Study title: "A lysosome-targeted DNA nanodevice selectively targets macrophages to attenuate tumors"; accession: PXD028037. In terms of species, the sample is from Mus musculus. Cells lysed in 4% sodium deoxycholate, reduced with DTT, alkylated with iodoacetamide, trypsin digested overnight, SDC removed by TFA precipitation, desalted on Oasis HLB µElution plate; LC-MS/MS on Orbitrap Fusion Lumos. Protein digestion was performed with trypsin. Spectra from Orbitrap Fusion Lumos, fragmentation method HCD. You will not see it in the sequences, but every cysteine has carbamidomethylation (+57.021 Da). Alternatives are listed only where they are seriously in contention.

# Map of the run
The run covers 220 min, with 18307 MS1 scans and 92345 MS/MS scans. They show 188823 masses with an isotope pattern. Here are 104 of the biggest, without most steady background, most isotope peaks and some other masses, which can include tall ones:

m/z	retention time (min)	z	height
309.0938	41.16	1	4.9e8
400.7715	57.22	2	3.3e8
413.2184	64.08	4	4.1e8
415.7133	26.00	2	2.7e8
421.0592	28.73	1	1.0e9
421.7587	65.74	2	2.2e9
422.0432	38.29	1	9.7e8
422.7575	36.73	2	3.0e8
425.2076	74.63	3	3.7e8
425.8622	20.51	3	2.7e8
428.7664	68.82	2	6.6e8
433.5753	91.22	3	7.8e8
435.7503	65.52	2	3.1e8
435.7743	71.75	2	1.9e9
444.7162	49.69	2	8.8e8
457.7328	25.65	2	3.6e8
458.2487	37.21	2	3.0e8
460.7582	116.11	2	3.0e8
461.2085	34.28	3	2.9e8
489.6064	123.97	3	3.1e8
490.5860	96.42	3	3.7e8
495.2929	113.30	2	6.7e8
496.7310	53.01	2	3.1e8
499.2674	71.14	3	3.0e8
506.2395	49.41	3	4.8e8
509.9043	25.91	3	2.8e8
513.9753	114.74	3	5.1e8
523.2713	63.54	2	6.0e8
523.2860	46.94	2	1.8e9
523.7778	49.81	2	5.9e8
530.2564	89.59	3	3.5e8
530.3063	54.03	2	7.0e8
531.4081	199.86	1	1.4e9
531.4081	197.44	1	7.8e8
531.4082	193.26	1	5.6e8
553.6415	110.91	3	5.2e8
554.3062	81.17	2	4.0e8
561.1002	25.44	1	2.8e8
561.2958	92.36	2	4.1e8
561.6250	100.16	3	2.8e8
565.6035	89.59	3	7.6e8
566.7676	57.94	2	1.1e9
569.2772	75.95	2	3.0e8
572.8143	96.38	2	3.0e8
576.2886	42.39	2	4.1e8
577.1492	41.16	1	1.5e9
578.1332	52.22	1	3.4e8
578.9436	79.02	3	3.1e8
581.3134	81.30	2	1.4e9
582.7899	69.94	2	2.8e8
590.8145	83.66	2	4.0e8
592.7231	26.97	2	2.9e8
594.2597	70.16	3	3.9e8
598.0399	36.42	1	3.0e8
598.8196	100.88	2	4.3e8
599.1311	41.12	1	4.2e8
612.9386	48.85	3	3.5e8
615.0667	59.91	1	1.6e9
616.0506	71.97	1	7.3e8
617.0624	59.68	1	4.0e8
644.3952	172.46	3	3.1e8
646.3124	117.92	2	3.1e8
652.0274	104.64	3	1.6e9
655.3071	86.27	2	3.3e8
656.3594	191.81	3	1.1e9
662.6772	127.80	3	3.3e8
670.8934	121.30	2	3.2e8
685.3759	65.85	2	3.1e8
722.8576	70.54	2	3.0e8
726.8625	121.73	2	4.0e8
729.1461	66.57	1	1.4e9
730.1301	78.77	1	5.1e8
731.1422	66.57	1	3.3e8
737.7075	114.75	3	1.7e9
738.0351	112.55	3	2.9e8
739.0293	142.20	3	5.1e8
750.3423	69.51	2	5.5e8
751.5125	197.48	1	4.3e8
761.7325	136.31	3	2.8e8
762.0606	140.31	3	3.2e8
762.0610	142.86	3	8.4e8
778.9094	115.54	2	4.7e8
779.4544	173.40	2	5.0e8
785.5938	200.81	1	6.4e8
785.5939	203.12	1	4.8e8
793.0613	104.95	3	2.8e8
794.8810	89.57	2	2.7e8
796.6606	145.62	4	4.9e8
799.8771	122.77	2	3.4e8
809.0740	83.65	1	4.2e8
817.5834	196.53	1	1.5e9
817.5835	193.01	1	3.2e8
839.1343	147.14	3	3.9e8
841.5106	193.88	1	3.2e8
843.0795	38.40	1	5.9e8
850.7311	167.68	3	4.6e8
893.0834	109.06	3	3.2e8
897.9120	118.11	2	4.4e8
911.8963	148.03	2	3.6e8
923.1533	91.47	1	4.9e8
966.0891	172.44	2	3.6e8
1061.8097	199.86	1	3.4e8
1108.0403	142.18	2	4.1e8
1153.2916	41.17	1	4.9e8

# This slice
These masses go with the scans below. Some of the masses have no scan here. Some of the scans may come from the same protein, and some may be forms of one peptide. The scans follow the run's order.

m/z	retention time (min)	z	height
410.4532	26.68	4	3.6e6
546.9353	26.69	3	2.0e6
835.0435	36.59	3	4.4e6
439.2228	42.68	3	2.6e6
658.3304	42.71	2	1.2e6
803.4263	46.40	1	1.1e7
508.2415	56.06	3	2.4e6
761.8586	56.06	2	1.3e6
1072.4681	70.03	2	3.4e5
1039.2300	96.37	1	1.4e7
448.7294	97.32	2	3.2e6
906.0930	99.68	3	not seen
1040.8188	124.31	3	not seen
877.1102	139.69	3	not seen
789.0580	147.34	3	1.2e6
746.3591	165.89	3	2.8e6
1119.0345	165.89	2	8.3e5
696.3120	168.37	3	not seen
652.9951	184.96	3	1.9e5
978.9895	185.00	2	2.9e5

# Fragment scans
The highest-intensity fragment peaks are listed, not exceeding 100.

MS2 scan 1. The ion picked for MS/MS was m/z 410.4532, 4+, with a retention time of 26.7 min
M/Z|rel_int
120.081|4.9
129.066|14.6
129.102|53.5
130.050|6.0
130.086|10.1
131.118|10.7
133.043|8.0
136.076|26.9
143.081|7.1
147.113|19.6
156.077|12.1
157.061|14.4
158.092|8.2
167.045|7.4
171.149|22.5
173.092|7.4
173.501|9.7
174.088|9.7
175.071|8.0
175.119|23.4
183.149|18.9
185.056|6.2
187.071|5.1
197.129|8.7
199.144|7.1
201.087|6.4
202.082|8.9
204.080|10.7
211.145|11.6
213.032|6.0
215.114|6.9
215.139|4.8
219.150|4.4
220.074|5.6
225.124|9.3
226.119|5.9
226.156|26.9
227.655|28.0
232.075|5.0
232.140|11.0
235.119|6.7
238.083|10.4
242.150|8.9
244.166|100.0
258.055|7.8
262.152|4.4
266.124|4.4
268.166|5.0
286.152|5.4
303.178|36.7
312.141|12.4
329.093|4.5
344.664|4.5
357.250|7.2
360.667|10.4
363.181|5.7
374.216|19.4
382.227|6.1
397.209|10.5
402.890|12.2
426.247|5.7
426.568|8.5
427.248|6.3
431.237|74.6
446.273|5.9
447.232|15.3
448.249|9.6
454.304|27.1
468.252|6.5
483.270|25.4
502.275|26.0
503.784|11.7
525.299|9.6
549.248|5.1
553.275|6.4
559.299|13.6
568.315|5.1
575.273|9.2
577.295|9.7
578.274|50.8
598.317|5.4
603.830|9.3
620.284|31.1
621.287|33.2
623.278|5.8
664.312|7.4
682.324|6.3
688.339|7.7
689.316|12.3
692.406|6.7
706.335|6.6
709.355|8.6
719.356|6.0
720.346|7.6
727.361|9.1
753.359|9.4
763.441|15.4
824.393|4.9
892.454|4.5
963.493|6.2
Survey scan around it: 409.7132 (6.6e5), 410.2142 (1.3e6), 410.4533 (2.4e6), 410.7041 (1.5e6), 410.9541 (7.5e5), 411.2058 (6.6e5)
What each peak is: [(147.113, "y1"), (244.166, "y2"), (357.250, "y3"), (454.304, "y4"), (227.655, "y4 2+"), (692.406, "y6"), (763.441, "y7"), (382.227, "y7 2+"), (446.273, "y8 2+"), (503.784, "y9 2+"), (568.315, "y10 2+"), (603.830, "y11 2+"), (402.890, "y11 3+"), (426.568, "y12 3+"), (719.356, "y13 2+"), (202.082, "b2"), (129.102, "y1-H2O"), (130.086, "y1-NH3"), (226.156, "y2-H2O"), (559.299, "y10-H2O 2+"), (185.056, "b2-NH3"), (689.316, "b13-H2O 2+"), (174.088, "a2"), (133.043, "imm C(cam)")]
ID: NSCAAEDKATHPLPK
Reliability: high, 99%
Competing matches: none

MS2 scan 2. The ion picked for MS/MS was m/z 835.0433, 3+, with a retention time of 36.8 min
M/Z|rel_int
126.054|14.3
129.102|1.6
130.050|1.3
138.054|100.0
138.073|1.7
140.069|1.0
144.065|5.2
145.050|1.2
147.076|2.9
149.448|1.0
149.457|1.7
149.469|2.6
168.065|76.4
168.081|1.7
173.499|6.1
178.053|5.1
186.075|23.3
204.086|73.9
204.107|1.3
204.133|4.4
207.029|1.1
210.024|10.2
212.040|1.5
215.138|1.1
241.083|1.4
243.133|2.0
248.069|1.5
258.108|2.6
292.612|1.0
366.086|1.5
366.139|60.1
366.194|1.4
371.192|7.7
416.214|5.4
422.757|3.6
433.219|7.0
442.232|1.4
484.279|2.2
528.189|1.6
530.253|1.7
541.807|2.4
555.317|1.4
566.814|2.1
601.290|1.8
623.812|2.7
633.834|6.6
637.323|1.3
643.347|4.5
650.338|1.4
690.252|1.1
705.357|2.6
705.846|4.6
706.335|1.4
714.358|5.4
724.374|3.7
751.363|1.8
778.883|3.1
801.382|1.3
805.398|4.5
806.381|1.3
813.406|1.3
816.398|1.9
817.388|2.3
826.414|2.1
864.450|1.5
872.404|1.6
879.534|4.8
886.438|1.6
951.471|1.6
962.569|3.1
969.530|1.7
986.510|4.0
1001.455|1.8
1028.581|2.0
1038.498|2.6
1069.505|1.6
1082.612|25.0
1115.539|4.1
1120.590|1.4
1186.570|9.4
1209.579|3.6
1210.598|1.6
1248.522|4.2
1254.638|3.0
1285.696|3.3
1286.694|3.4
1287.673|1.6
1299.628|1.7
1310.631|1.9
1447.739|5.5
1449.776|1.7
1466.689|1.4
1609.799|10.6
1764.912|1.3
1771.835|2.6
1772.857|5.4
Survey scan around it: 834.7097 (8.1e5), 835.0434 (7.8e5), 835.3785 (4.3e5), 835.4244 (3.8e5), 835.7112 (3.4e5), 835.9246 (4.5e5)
What each peak is: [(258.108, "b2"), (371.192, "b3"), (442.232, "b4"), (241.083, "b2-NH3"), (724.374, "b7-H2O"), (138.054, "HexNAc fragment"), (144.065, "HexNAc fragment"), (168.065, "HexNAc-2H2O"), (186.075, "HexNAc-H2O"), (204.086, "HexNAc"), (366.139, "HexHexNAc"), (528.189, "Hex2HexNAc"), (805.398, "Y2 2+"), (886.438, "Y3 2+"), (1609.799, "Y2"), (1771.835, "Y3")]
ID: EQLASVN[Glycan:HexNAc4Hex3]SSIR via the M+1 peak
Reliability: fairly high, 90%
Competing matches: none

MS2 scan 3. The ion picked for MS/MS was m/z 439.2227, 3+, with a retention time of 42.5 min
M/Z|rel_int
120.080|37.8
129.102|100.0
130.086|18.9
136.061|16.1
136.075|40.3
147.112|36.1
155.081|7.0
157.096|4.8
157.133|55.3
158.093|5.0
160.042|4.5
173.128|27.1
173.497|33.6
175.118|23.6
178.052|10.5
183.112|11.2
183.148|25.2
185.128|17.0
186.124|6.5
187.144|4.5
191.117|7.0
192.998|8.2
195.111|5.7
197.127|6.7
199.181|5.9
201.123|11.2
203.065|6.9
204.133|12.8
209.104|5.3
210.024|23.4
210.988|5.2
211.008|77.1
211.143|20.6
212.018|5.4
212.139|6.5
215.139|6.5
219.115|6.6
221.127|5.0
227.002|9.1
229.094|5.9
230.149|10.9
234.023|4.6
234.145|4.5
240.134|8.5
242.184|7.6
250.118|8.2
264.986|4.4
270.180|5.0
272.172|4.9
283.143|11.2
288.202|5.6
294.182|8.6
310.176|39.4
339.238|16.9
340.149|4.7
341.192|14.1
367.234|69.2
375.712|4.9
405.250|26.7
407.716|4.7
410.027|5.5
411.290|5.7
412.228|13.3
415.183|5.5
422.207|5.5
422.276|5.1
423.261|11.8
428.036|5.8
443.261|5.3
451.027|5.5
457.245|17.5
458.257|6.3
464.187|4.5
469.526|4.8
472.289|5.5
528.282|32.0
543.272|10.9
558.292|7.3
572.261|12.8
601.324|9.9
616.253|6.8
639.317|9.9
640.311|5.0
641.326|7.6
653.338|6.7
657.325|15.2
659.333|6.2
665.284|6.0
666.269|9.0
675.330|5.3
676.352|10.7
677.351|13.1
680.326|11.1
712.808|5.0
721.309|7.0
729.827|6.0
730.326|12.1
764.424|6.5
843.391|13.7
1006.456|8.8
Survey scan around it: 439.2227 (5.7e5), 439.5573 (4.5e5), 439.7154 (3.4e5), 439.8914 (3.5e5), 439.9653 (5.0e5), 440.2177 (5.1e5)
What each peak is: [(147.112, "y1"), (310.176, "y2"), (457.245, "y3"), (528.282, "y4"), (657.325, "y5"), (242.184, "b2"), (558.292, "b5"), (659.333, "b6"), (129.102, "y1-H2O"), (130.086, "y1-NH3"), (639.317, "y5-H2O"), (641.326, "b6-H2O"), (120.080, "imm F"), (136.075, "imm Y")]
ID: LKSDNTEAFYK
Reliability: high, 99%
Competing matches: none
Apparently also in the isolation window: ALLNNSHYYHMAHGK (4+), giving b2 185.128, y2 204.133, y3 341.192, y4 412.228, y5 543.272, y6 680.326, y7 843.391, y8 1006.456

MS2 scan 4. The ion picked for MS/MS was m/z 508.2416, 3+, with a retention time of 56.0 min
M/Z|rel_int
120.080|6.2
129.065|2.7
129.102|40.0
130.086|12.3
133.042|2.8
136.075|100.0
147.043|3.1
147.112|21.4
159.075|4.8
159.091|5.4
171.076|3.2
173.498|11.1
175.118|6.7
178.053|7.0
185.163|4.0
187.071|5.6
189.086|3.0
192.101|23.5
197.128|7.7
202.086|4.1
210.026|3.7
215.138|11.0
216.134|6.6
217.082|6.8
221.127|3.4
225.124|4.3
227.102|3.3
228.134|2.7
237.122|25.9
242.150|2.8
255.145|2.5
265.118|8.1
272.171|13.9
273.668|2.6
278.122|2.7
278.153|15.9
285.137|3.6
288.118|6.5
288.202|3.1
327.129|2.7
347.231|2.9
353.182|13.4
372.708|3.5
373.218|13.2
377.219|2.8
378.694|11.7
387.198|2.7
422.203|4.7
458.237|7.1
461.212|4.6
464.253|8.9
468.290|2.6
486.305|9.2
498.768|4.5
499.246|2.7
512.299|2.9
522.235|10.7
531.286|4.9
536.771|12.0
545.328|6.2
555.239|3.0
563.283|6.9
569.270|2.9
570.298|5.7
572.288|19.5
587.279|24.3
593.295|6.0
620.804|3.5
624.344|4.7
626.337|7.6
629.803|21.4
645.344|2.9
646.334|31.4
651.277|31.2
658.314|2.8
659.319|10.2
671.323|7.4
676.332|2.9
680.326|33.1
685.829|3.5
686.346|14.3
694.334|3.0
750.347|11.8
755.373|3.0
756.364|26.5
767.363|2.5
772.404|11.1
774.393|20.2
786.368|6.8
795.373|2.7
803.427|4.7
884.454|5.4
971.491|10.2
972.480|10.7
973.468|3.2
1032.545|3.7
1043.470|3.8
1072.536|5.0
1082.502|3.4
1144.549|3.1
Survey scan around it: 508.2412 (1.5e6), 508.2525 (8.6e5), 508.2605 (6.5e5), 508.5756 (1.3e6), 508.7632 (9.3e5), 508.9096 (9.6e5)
What each peak is: [(147.112, "y1"), (278.153, "y2"), (377.219, "y3"), (464.253, "y4"), (593.295, "y5"), (756.364, "y6"), (884.454, "y7"), (971.491, "y8"), (1072.536, "y9"), (536.771, "y9 2+"), (572.288, "y10 2+"), (629.803, "y11 2+"), (680.326, "y12 2+"), (265.118, "b2"), (767.363, "b7"), (129.102, "y1-H2O"), (130.086, "y1-NH3"), (563.283, "y10-H2O 2+"), (620.804, "y11-H2O 2+"), (671.323, "y12-H2O 2+"), (237.122, "a2"), (288.118, "internal TDA"), (136.075, "imm Y")]
ID: YTDATSKYESVMK
Reliability: high, 99%
Competing matches: none
Apparently also in the isolation window: VKEGMNIVEAM[Oxidation]ER (3+), giving y1 175.118, y4 522.235, y5 651.277, b6 659.319, y6 750.347, b7 772.404

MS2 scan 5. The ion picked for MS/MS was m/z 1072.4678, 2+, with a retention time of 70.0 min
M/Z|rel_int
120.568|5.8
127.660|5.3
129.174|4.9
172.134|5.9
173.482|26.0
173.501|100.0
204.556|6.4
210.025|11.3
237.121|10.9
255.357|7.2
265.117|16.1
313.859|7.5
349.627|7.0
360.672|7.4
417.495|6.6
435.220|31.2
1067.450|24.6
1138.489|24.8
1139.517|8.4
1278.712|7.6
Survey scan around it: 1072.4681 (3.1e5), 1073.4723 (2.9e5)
What each peak is: [(435.220, "y5"), (1067.450, "y11"), (1138.489, "y12"), (265.117, "b2"), (237.121, "a2")]
ID: TYANAEQDLASEDDSVSGSGK
Reliability: low, 60%
Competing matches: none

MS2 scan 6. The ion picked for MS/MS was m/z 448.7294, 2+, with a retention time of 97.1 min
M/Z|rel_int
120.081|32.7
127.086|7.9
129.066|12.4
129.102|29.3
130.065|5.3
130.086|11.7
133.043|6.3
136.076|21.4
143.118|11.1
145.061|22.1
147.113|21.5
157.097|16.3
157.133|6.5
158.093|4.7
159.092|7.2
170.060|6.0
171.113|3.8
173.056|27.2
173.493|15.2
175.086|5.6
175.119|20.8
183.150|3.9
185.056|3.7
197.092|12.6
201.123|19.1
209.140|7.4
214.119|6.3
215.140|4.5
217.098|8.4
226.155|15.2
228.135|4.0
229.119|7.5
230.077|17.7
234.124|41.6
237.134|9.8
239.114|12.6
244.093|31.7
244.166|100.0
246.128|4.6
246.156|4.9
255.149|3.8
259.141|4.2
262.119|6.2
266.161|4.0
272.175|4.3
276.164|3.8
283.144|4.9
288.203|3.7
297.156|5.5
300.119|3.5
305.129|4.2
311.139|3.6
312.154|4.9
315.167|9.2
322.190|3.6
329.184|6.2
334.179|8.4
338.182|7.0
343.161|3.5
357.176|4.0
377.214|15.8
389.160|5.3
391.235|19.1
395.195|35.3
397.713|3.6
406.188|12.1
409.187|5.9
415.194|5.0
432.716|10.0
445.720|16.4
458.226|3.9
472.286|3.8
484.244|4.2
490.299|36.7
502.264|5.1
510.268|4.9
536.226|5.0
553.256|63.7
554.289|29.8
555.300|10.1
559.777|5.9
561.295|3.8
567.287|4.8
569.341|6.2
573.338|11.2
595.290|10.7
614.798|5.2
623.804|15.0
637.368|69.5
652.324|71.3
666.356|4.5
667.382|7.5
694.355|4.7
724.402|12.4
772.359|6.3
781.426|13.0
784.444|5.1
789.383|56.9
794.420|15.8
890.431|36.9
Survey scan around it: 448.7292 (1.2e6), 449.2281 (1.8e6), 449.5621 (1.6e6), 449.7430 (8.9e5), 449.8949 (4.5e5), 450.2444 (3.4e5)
What each peak is: [(147.113, "y1"), (244.166, "y2"), (391.235, "y3"), (667.382, "y5"), (724.402, "y6"), (781.426, "y7"), (173.056, "b2"), (230.077, "b3"), (343.161, "b4"), (129.102, "y1-H2O"), (130.086, "y1-NH3"), (226.155, "y2-H2O"), (145.061, "a2"), (315.167, "a4"), (228.135, "internal GGL"), (120.081, "imm F"), (136.076, "imm Y")]
ID: N[Deamidated]GGLYFPK
Reliability: high, 99%
Competing matches: none

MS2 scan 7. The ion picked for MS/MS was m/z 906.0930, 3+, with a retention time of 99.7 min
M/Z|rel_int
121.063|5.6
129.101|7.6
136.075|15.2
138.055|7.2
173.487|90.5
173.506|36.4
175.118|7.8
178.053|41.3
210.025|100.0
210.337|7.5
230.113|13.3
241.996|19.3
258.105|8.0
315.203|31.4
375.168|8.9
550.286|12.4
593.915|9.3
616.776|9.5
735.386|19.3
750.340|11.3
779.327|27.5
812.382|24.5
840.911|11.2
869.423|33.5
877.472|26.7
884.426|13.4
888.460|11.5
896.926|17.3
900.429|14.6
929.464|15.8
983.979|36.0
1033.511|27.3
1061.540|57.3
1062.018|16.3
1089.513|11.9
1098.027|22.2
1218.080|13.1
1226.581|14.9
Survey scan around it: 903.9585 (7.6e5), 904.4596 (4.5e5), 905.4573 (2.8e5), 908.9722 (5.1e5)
What each peak is: [(175.118, "y1"), (735.386, "y6"), (929.464, "y8"), (550.286, "y10 2+"), (840.911, "y15 2+"), (869.423, "y16 2+"), (983.979, "y18 2+"), (1033.511, "y19 2+"), (1098.027, "y20 2+"), (1226.581, "y22 2+"), (750.340, "b6"), (1089.513, "y20-NH3 2+"), (1218.080, "y22-NH3 2+"), (375.168, "b3-H2O"), (900.429, "parent-NH3 3+"), (136.075, "imm Y")]
ID: YTQEEVTQGHSLEDGLGHSSLWSR
Reliability: fairly high, 90%
Competing matches: none

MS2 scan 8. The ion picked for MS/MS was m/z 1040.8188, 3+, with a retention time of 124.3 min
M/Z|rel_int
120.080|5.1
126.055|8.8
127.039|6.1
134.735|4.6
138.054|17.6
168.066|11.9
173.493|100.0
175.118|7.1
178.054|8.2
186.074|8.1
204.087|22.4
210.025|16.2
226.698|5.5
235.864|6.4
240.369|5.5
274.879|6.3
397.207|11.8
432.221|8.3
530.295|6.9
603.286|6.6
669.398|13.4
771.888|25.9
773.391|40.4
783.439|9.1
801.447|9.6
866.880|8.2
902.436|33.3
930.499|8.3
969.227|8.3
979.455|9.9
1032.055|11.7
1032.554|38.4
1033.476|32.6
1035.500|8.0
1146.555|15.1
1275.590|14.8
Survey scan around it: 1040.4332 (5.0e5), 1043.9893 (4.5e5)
What each peak is: [(175.118, "y1"), (432.221, "y3"), (773.391, "y7"), (902.436, "y8"), (1033.476, "y9"), (1146.555, "y10"), (1275.590, "y11"), (771.888, "y14 2+"), (530.295, "b5"), (801.447, "b8"), (930.499, "b9"), (866.880, "b16 2+"), (783.439, "b8-H2O"), (1035.500, "b19-H2O 2+"), (397.207, "internal PGLE")]
ID: KSVSQATVENCMENPGLELMEGGNLEQR
Reliability: fairly high, 90%
Competing matches: none

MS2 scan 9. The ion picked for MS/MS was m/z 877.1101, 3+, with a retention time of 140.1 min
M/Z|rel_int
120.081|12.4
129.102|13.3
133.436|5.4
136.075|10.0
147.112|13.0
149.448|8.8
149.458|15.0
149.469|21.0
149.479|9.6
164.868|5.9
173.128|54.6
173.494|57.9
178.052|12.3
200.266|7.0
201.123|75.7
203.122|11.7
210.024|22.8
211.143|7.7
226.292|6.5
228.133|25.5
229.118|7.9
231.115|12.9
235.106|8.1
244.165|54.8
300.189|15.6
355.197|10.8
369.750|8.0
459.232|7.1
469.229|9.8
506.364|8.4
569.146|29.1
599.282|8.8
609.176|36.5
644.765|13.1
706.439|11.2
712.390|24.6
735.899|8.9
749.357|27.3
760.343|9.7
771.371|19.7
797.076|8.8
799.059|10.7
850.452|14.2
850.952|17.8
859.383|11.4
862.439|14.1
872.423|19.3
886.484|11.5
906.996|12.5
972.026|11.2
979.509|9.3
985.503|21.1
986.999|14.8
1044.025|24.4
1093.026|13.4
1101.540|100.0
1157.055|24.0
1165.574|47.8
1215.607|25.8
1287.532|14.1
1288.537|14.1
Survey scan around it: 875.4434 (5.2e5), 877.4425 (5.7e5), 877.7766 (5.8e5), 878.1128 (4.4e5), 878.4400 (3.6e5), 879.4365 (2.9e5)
What each peak is: [(147.112, "y1"), (244.165, "y2"), (712.390, "y6"), (872.423, "y7"), (985.503, "y8"), (850.452, "y14 2+"), (906.996, "y15 2+"), (986.999, "y16 2+"), (1044.025, "y17 2+"), (1101.540, "y18 2+"), (1165.574, "y19 2+"), (201.123, "b2"), (300.189, "b3"), (129.102, "y1-H2O"), (355.197, "y3-H2O"), (1093.026, "y18-NH3 2+"), (1157.055, "y19-NH3 2+"), (173.128, "a2"), (228.133, "internal VQ"), (469.229, "internal PEIE"), (120.081, "imm F"), (850.952, "y14 2+ isotope")]
ID: SLVQN[Deamidated]NCLSRPNIFLCPEIEPK
Reliability: very low, 35%
Competing matches: none

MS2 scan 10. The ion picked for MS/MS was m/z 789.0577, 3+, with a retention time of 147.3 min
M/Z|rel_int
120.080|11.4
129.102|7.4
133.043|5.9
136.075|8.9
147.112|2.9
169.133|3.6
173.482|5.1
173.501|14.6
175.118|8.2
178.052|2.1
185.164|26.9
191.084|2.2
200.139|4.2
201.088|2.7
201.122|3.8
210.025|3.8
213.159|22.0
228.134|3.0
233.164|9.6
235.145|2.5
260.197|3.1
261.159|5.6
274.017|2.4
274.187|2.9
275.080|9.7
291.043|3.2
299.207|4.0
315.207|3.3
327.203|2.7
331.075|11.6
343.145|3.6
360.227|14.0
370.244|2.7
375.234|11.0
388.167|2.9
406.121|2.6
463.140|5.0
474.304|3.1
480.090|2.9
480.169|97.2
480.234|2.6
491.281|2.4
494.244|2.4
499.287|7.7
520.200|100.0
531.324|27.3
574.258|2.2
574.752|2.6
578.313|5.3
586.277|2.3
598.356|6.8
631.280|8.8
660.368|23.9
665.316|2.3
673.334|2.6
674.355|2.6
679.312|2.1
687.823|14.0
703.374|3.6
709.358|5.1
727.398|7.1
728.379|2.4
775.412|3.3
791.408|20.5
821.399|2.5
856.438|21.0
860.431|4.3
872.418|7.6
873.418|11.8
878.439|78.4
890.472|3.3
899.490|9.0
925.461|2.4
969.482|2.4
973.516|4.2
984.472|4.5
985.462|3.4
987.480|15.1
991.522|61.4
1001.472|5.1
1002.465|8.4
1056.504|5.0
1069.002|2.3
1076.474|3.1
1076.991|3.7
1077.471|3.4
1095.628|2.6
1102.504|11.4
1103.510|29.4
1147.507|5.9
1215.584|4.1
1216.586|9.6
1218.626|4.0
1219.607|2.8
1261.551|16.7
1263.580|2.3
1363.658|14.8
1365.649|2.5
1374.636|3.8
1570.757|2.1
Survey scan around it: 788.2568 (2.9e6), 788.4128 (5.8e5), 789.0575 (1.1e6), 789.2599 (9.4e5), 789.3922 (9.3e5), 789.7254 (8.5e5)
What each peak is: [(175.118, "y1"), (274.187, "y2"), (375.234, "y3"), (474.304, "y4"), (531.324, "y5"), (660.368, "y6"), (791.408, "y7"), (878.439, "y8"), (991.522, "y9"), (200.139, "b2"), (299.207, "b3"), (370.244, "b4"), (499.287, "b5"), (598.356, "b6"), (727.398, "b7"), (856.438, "b8"), (987.480, "b9"), (494.244, "b9 2+"), (1147.507, "b10"), (574.258, "b10 2+"), (1261.551, "b11"), (631.280, "b11 2+"), (1374.636, "b12"), (687.823, "b12 2+"), (860.431, "y8-H2O"), (973.516, "y9-H2O"), (679.312, "b12-NH3 2+"), (388.167, "internal CNI"), (406.121, "internal MCN"), (133.043, "imm C(cam)")]
ID: KAVAEVEEMCNILSMEGVTVR
Reliability: high, 99%
Competing matches: none

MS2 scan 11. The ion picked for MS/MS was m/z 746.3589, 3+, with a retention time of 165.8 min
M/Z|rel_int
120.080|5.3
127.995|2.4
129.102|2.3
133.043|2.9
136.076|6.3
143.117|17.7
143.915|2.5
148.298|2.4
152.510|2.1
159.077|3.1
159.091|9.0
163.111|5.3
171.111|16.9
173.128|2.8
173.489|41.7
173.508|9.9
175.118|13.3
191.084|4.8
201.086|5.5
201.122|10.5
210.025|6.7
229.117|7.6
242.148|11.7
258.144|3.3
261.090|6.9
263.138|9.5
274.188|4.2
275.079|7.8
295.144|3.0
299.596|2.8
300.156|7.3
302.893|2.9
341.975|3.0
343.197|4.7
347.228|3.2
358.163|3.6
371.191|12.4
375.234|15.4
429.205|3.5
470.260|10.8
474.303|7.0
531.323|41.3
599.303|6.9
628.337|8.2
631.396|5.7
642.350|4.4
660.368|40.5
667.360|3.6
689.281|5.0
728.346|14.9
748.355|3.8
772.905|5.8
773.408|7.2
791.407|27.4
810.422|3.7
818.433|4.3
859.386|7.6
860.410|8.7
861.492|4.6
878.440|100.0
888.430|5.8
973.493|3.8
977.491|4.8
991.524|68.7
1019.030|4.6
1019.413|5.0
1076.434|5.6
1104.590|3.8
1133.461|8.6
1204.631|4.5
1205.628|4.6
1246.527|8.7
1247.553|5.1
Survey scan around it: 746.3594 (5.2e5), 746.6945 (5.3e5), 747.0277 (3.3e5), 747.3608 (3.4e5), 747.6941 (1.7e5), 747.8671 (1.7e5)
Against scan 10, the neutral mass is about 128.10 Da lighter. The peaks in common include that scan's y2, y3, y4, y5, y6, y7, y8 and y9. Moved by the same mass: scan 10's b3 to 171.111 (b2 here), b4 to 242.148 (b3 here), b5 to 371.191 (b4 here), b6 to 470.260 (b5 here), b7 to 599.303 (b6 here).
What each peak is: [(175.118, "y1"), (274.188, "y2"), (375.234, "y3"), (474.303, "y4"), (531.323, "y5"), (660.368, "y6"), (791.407, "y7"), (878.440, "y8"), (991.524, "y9"), (171.111, "b2"), (242.148, "b3"), (371.191, "b4"), (470.260, "b5"), (599.303, "b6"), (728.346, "b7"), (859.386, "b8"), (1019.413, "b9"), (1133.461, "b10"), (642.350, "y6-H2O"), (143.117, "a2"), (343.197, "a4"), (173.128, "internal LS-CO"), (201.086, "internal AE"), (201.122, "internal LS"), (229.117, "internal EV"), (258.144, "internal GVT"), (261.090, "internal EM"), (275.079, "internal CN"), (300.156, "internal VAE"), (358.163, "internal EVE"), (133.043, "imm C(cam)")]
ID: AVAEVEEMCNILSMEGVTVR
Reliability: high, 99%
Competing matches: none

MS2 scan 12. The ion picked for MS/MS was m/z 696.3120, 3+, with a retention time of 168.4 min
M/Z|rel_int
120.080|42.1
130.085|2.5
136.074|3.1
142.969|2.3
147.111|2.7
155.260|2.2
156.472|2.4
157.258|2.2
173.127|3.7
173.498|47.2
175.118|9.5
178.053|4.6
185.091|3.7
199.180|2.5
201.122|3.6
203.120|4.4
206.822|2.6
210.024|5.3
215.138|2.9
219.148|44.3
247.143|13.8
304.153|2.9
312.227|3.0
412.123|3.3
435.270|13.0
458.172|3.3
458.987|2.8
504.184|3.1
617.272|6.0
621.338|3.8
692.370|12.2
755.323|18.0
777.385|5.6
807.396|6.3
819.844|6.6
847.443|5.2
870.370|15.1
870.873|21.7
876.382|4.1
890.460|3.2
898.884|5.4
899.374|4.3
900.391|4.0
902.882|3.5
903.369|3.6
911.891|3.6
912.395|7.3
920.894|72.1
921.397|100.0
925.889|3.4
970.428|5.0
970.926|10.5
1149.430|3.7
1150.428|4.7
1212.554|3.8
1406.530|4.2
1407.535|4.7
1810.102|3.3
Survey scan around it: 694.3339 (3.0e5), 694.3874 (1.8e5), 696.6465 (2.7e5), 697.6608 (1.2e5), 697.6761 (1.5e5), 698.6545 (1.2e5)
What each peak is: [(175.118, "y1"), (435.270, "y3"), (621.338, "y5"), (692.370, "y6"), (807.396, "y7"), (755.323, "y12 2+"), (819.844, "y13 2+"), (870.370, "y14 2+"), (920.894, "y15 2+"), (970.428, "y16 2+"), (247.143, "b2"), (876.382, "b7"), (911.891, "y15-H2O 2+"), (219.148, "a2"), (173.127, "internal VT-CO"), (201.122, "internal VT"), (120.080, "imm F"), (870.873, "y14 2+ isotope"), (912.395, "y15-H2O 2+ isotope"), (921.397, "y15 2+ isotope"), (970.926, "y16 2+ isotope")]
ID: FVTTEFEPCFDAADFIR with a sodium ion in place of a proton (+21.982 Da); the site is not settled
Reliability: fairly high, 90%
Competing matches: none

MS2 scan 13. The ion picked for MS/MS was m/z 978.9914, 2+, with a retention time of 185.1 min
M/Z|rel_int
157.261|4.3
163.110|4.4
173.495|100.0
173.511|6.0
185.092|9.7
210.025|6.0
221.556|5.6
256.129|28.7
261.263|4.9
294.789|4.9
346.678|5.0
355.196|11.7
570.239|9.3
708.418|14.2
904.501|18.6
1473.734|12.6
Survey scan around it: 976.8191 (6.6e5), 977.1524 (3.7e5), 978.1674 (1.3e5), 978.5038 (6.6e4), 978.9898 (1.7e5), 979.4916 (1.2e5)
What each peak is: [(904.501, "y7"), (1473.734, "y12"), (185.092, "b2"), (256.129, "b3"), (355.196, "b4"), (570.239, "internal PEVED")]
ID: [Acetyl]-AAAVEPEVEDPLWSFVR
Reliability: fairly high, 90%
Competing matches: none

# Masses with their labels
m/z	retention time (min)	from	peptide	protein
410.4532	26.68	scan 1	NSCAAEDKATHPLPK	Gatm
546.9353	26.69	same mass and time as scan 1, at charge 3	NSCAAEDKATHPLPK	Gatm
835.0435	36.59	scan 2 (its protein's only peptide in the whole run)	EQLASVN[Glycan:HexNAc4Hex3]SSIR via the M+1 peak	Cux2 (rests on one peptide)
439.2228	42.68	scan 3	LKSDNTEAFYK	Dnajc3
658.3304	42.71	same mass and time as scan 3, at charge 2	LKSDNTEAFYK	Dnajc3
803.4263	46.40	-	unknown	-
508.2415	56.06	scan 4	YTDATSKYESVMK	Dnajc3
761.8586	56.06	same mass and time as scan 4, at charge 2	YTDATSKYESVMK	Dnajc3
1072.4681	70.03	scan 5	TYANAEQDLASEDDSVSGSGK (uncertain)	Abcc1, if the peptide is right
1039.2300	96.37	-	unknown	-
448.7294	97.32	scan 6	N[Deamidated]GGLYFPK	Gatm
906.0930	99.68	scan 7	YTQEEVTQGHSLEDGLGHSSLWSR	Slc28a2
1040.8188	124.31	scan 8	KSVSQATVENCMENPGLELMEGGNLEQR	Slc28a2
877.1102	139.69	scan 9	SLVQN[Deamidated]NCLSRPNIFLCPEIEPK (only a guess)	Smarcc2, if the peptide is right
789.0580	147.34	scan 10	KAVAEVEEMCNILSMEGVTVR	Gatm
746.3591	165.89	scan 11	AVAEVEEMCNILSMEGVTVR	Gatm
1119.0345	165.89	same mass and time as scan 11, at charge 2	AVAEVEEMCNILSMEGVTVR	Gatm
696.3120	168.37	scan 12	FVTTEFEPCFDAADFIR with a sodium ion in place of a proton (+21.982 Da) (unlocalised)	Gatm
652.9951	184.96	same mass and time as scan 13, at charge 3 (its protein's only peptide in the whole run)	[Acetyl]-AAAVEPEVEDPLWSFVR	Vcpkmt (rests on one peptide)
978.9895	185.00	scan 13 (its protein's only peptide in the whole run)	[Acetyl]-AAAVEPEVEDPLWSFVR	Vcpkmt (rests on one peptide)

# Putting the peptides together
- Scans 1, 6, 10, 11 and 12: 5 peptides of Glycine amidinotransferase, mitochondrial (Gatm, Q9D964). These scans cover residues 48-62, 110-117, 122-142 and 244-260 of its 423 residues.
- Scans 3 and 4: 2 peptides of DnaJ homolog subfamily C member 3 (Dnajc3, Q91YW3). These scans cover residues 217-227 and 284-296 of its 504 residues.
- Scans 7 and 8: 2 peptides of Sodium/nucleoside cotransporter 2 (Slc28a2, O88627). These scans cover residues 8-59 of its 660 residues.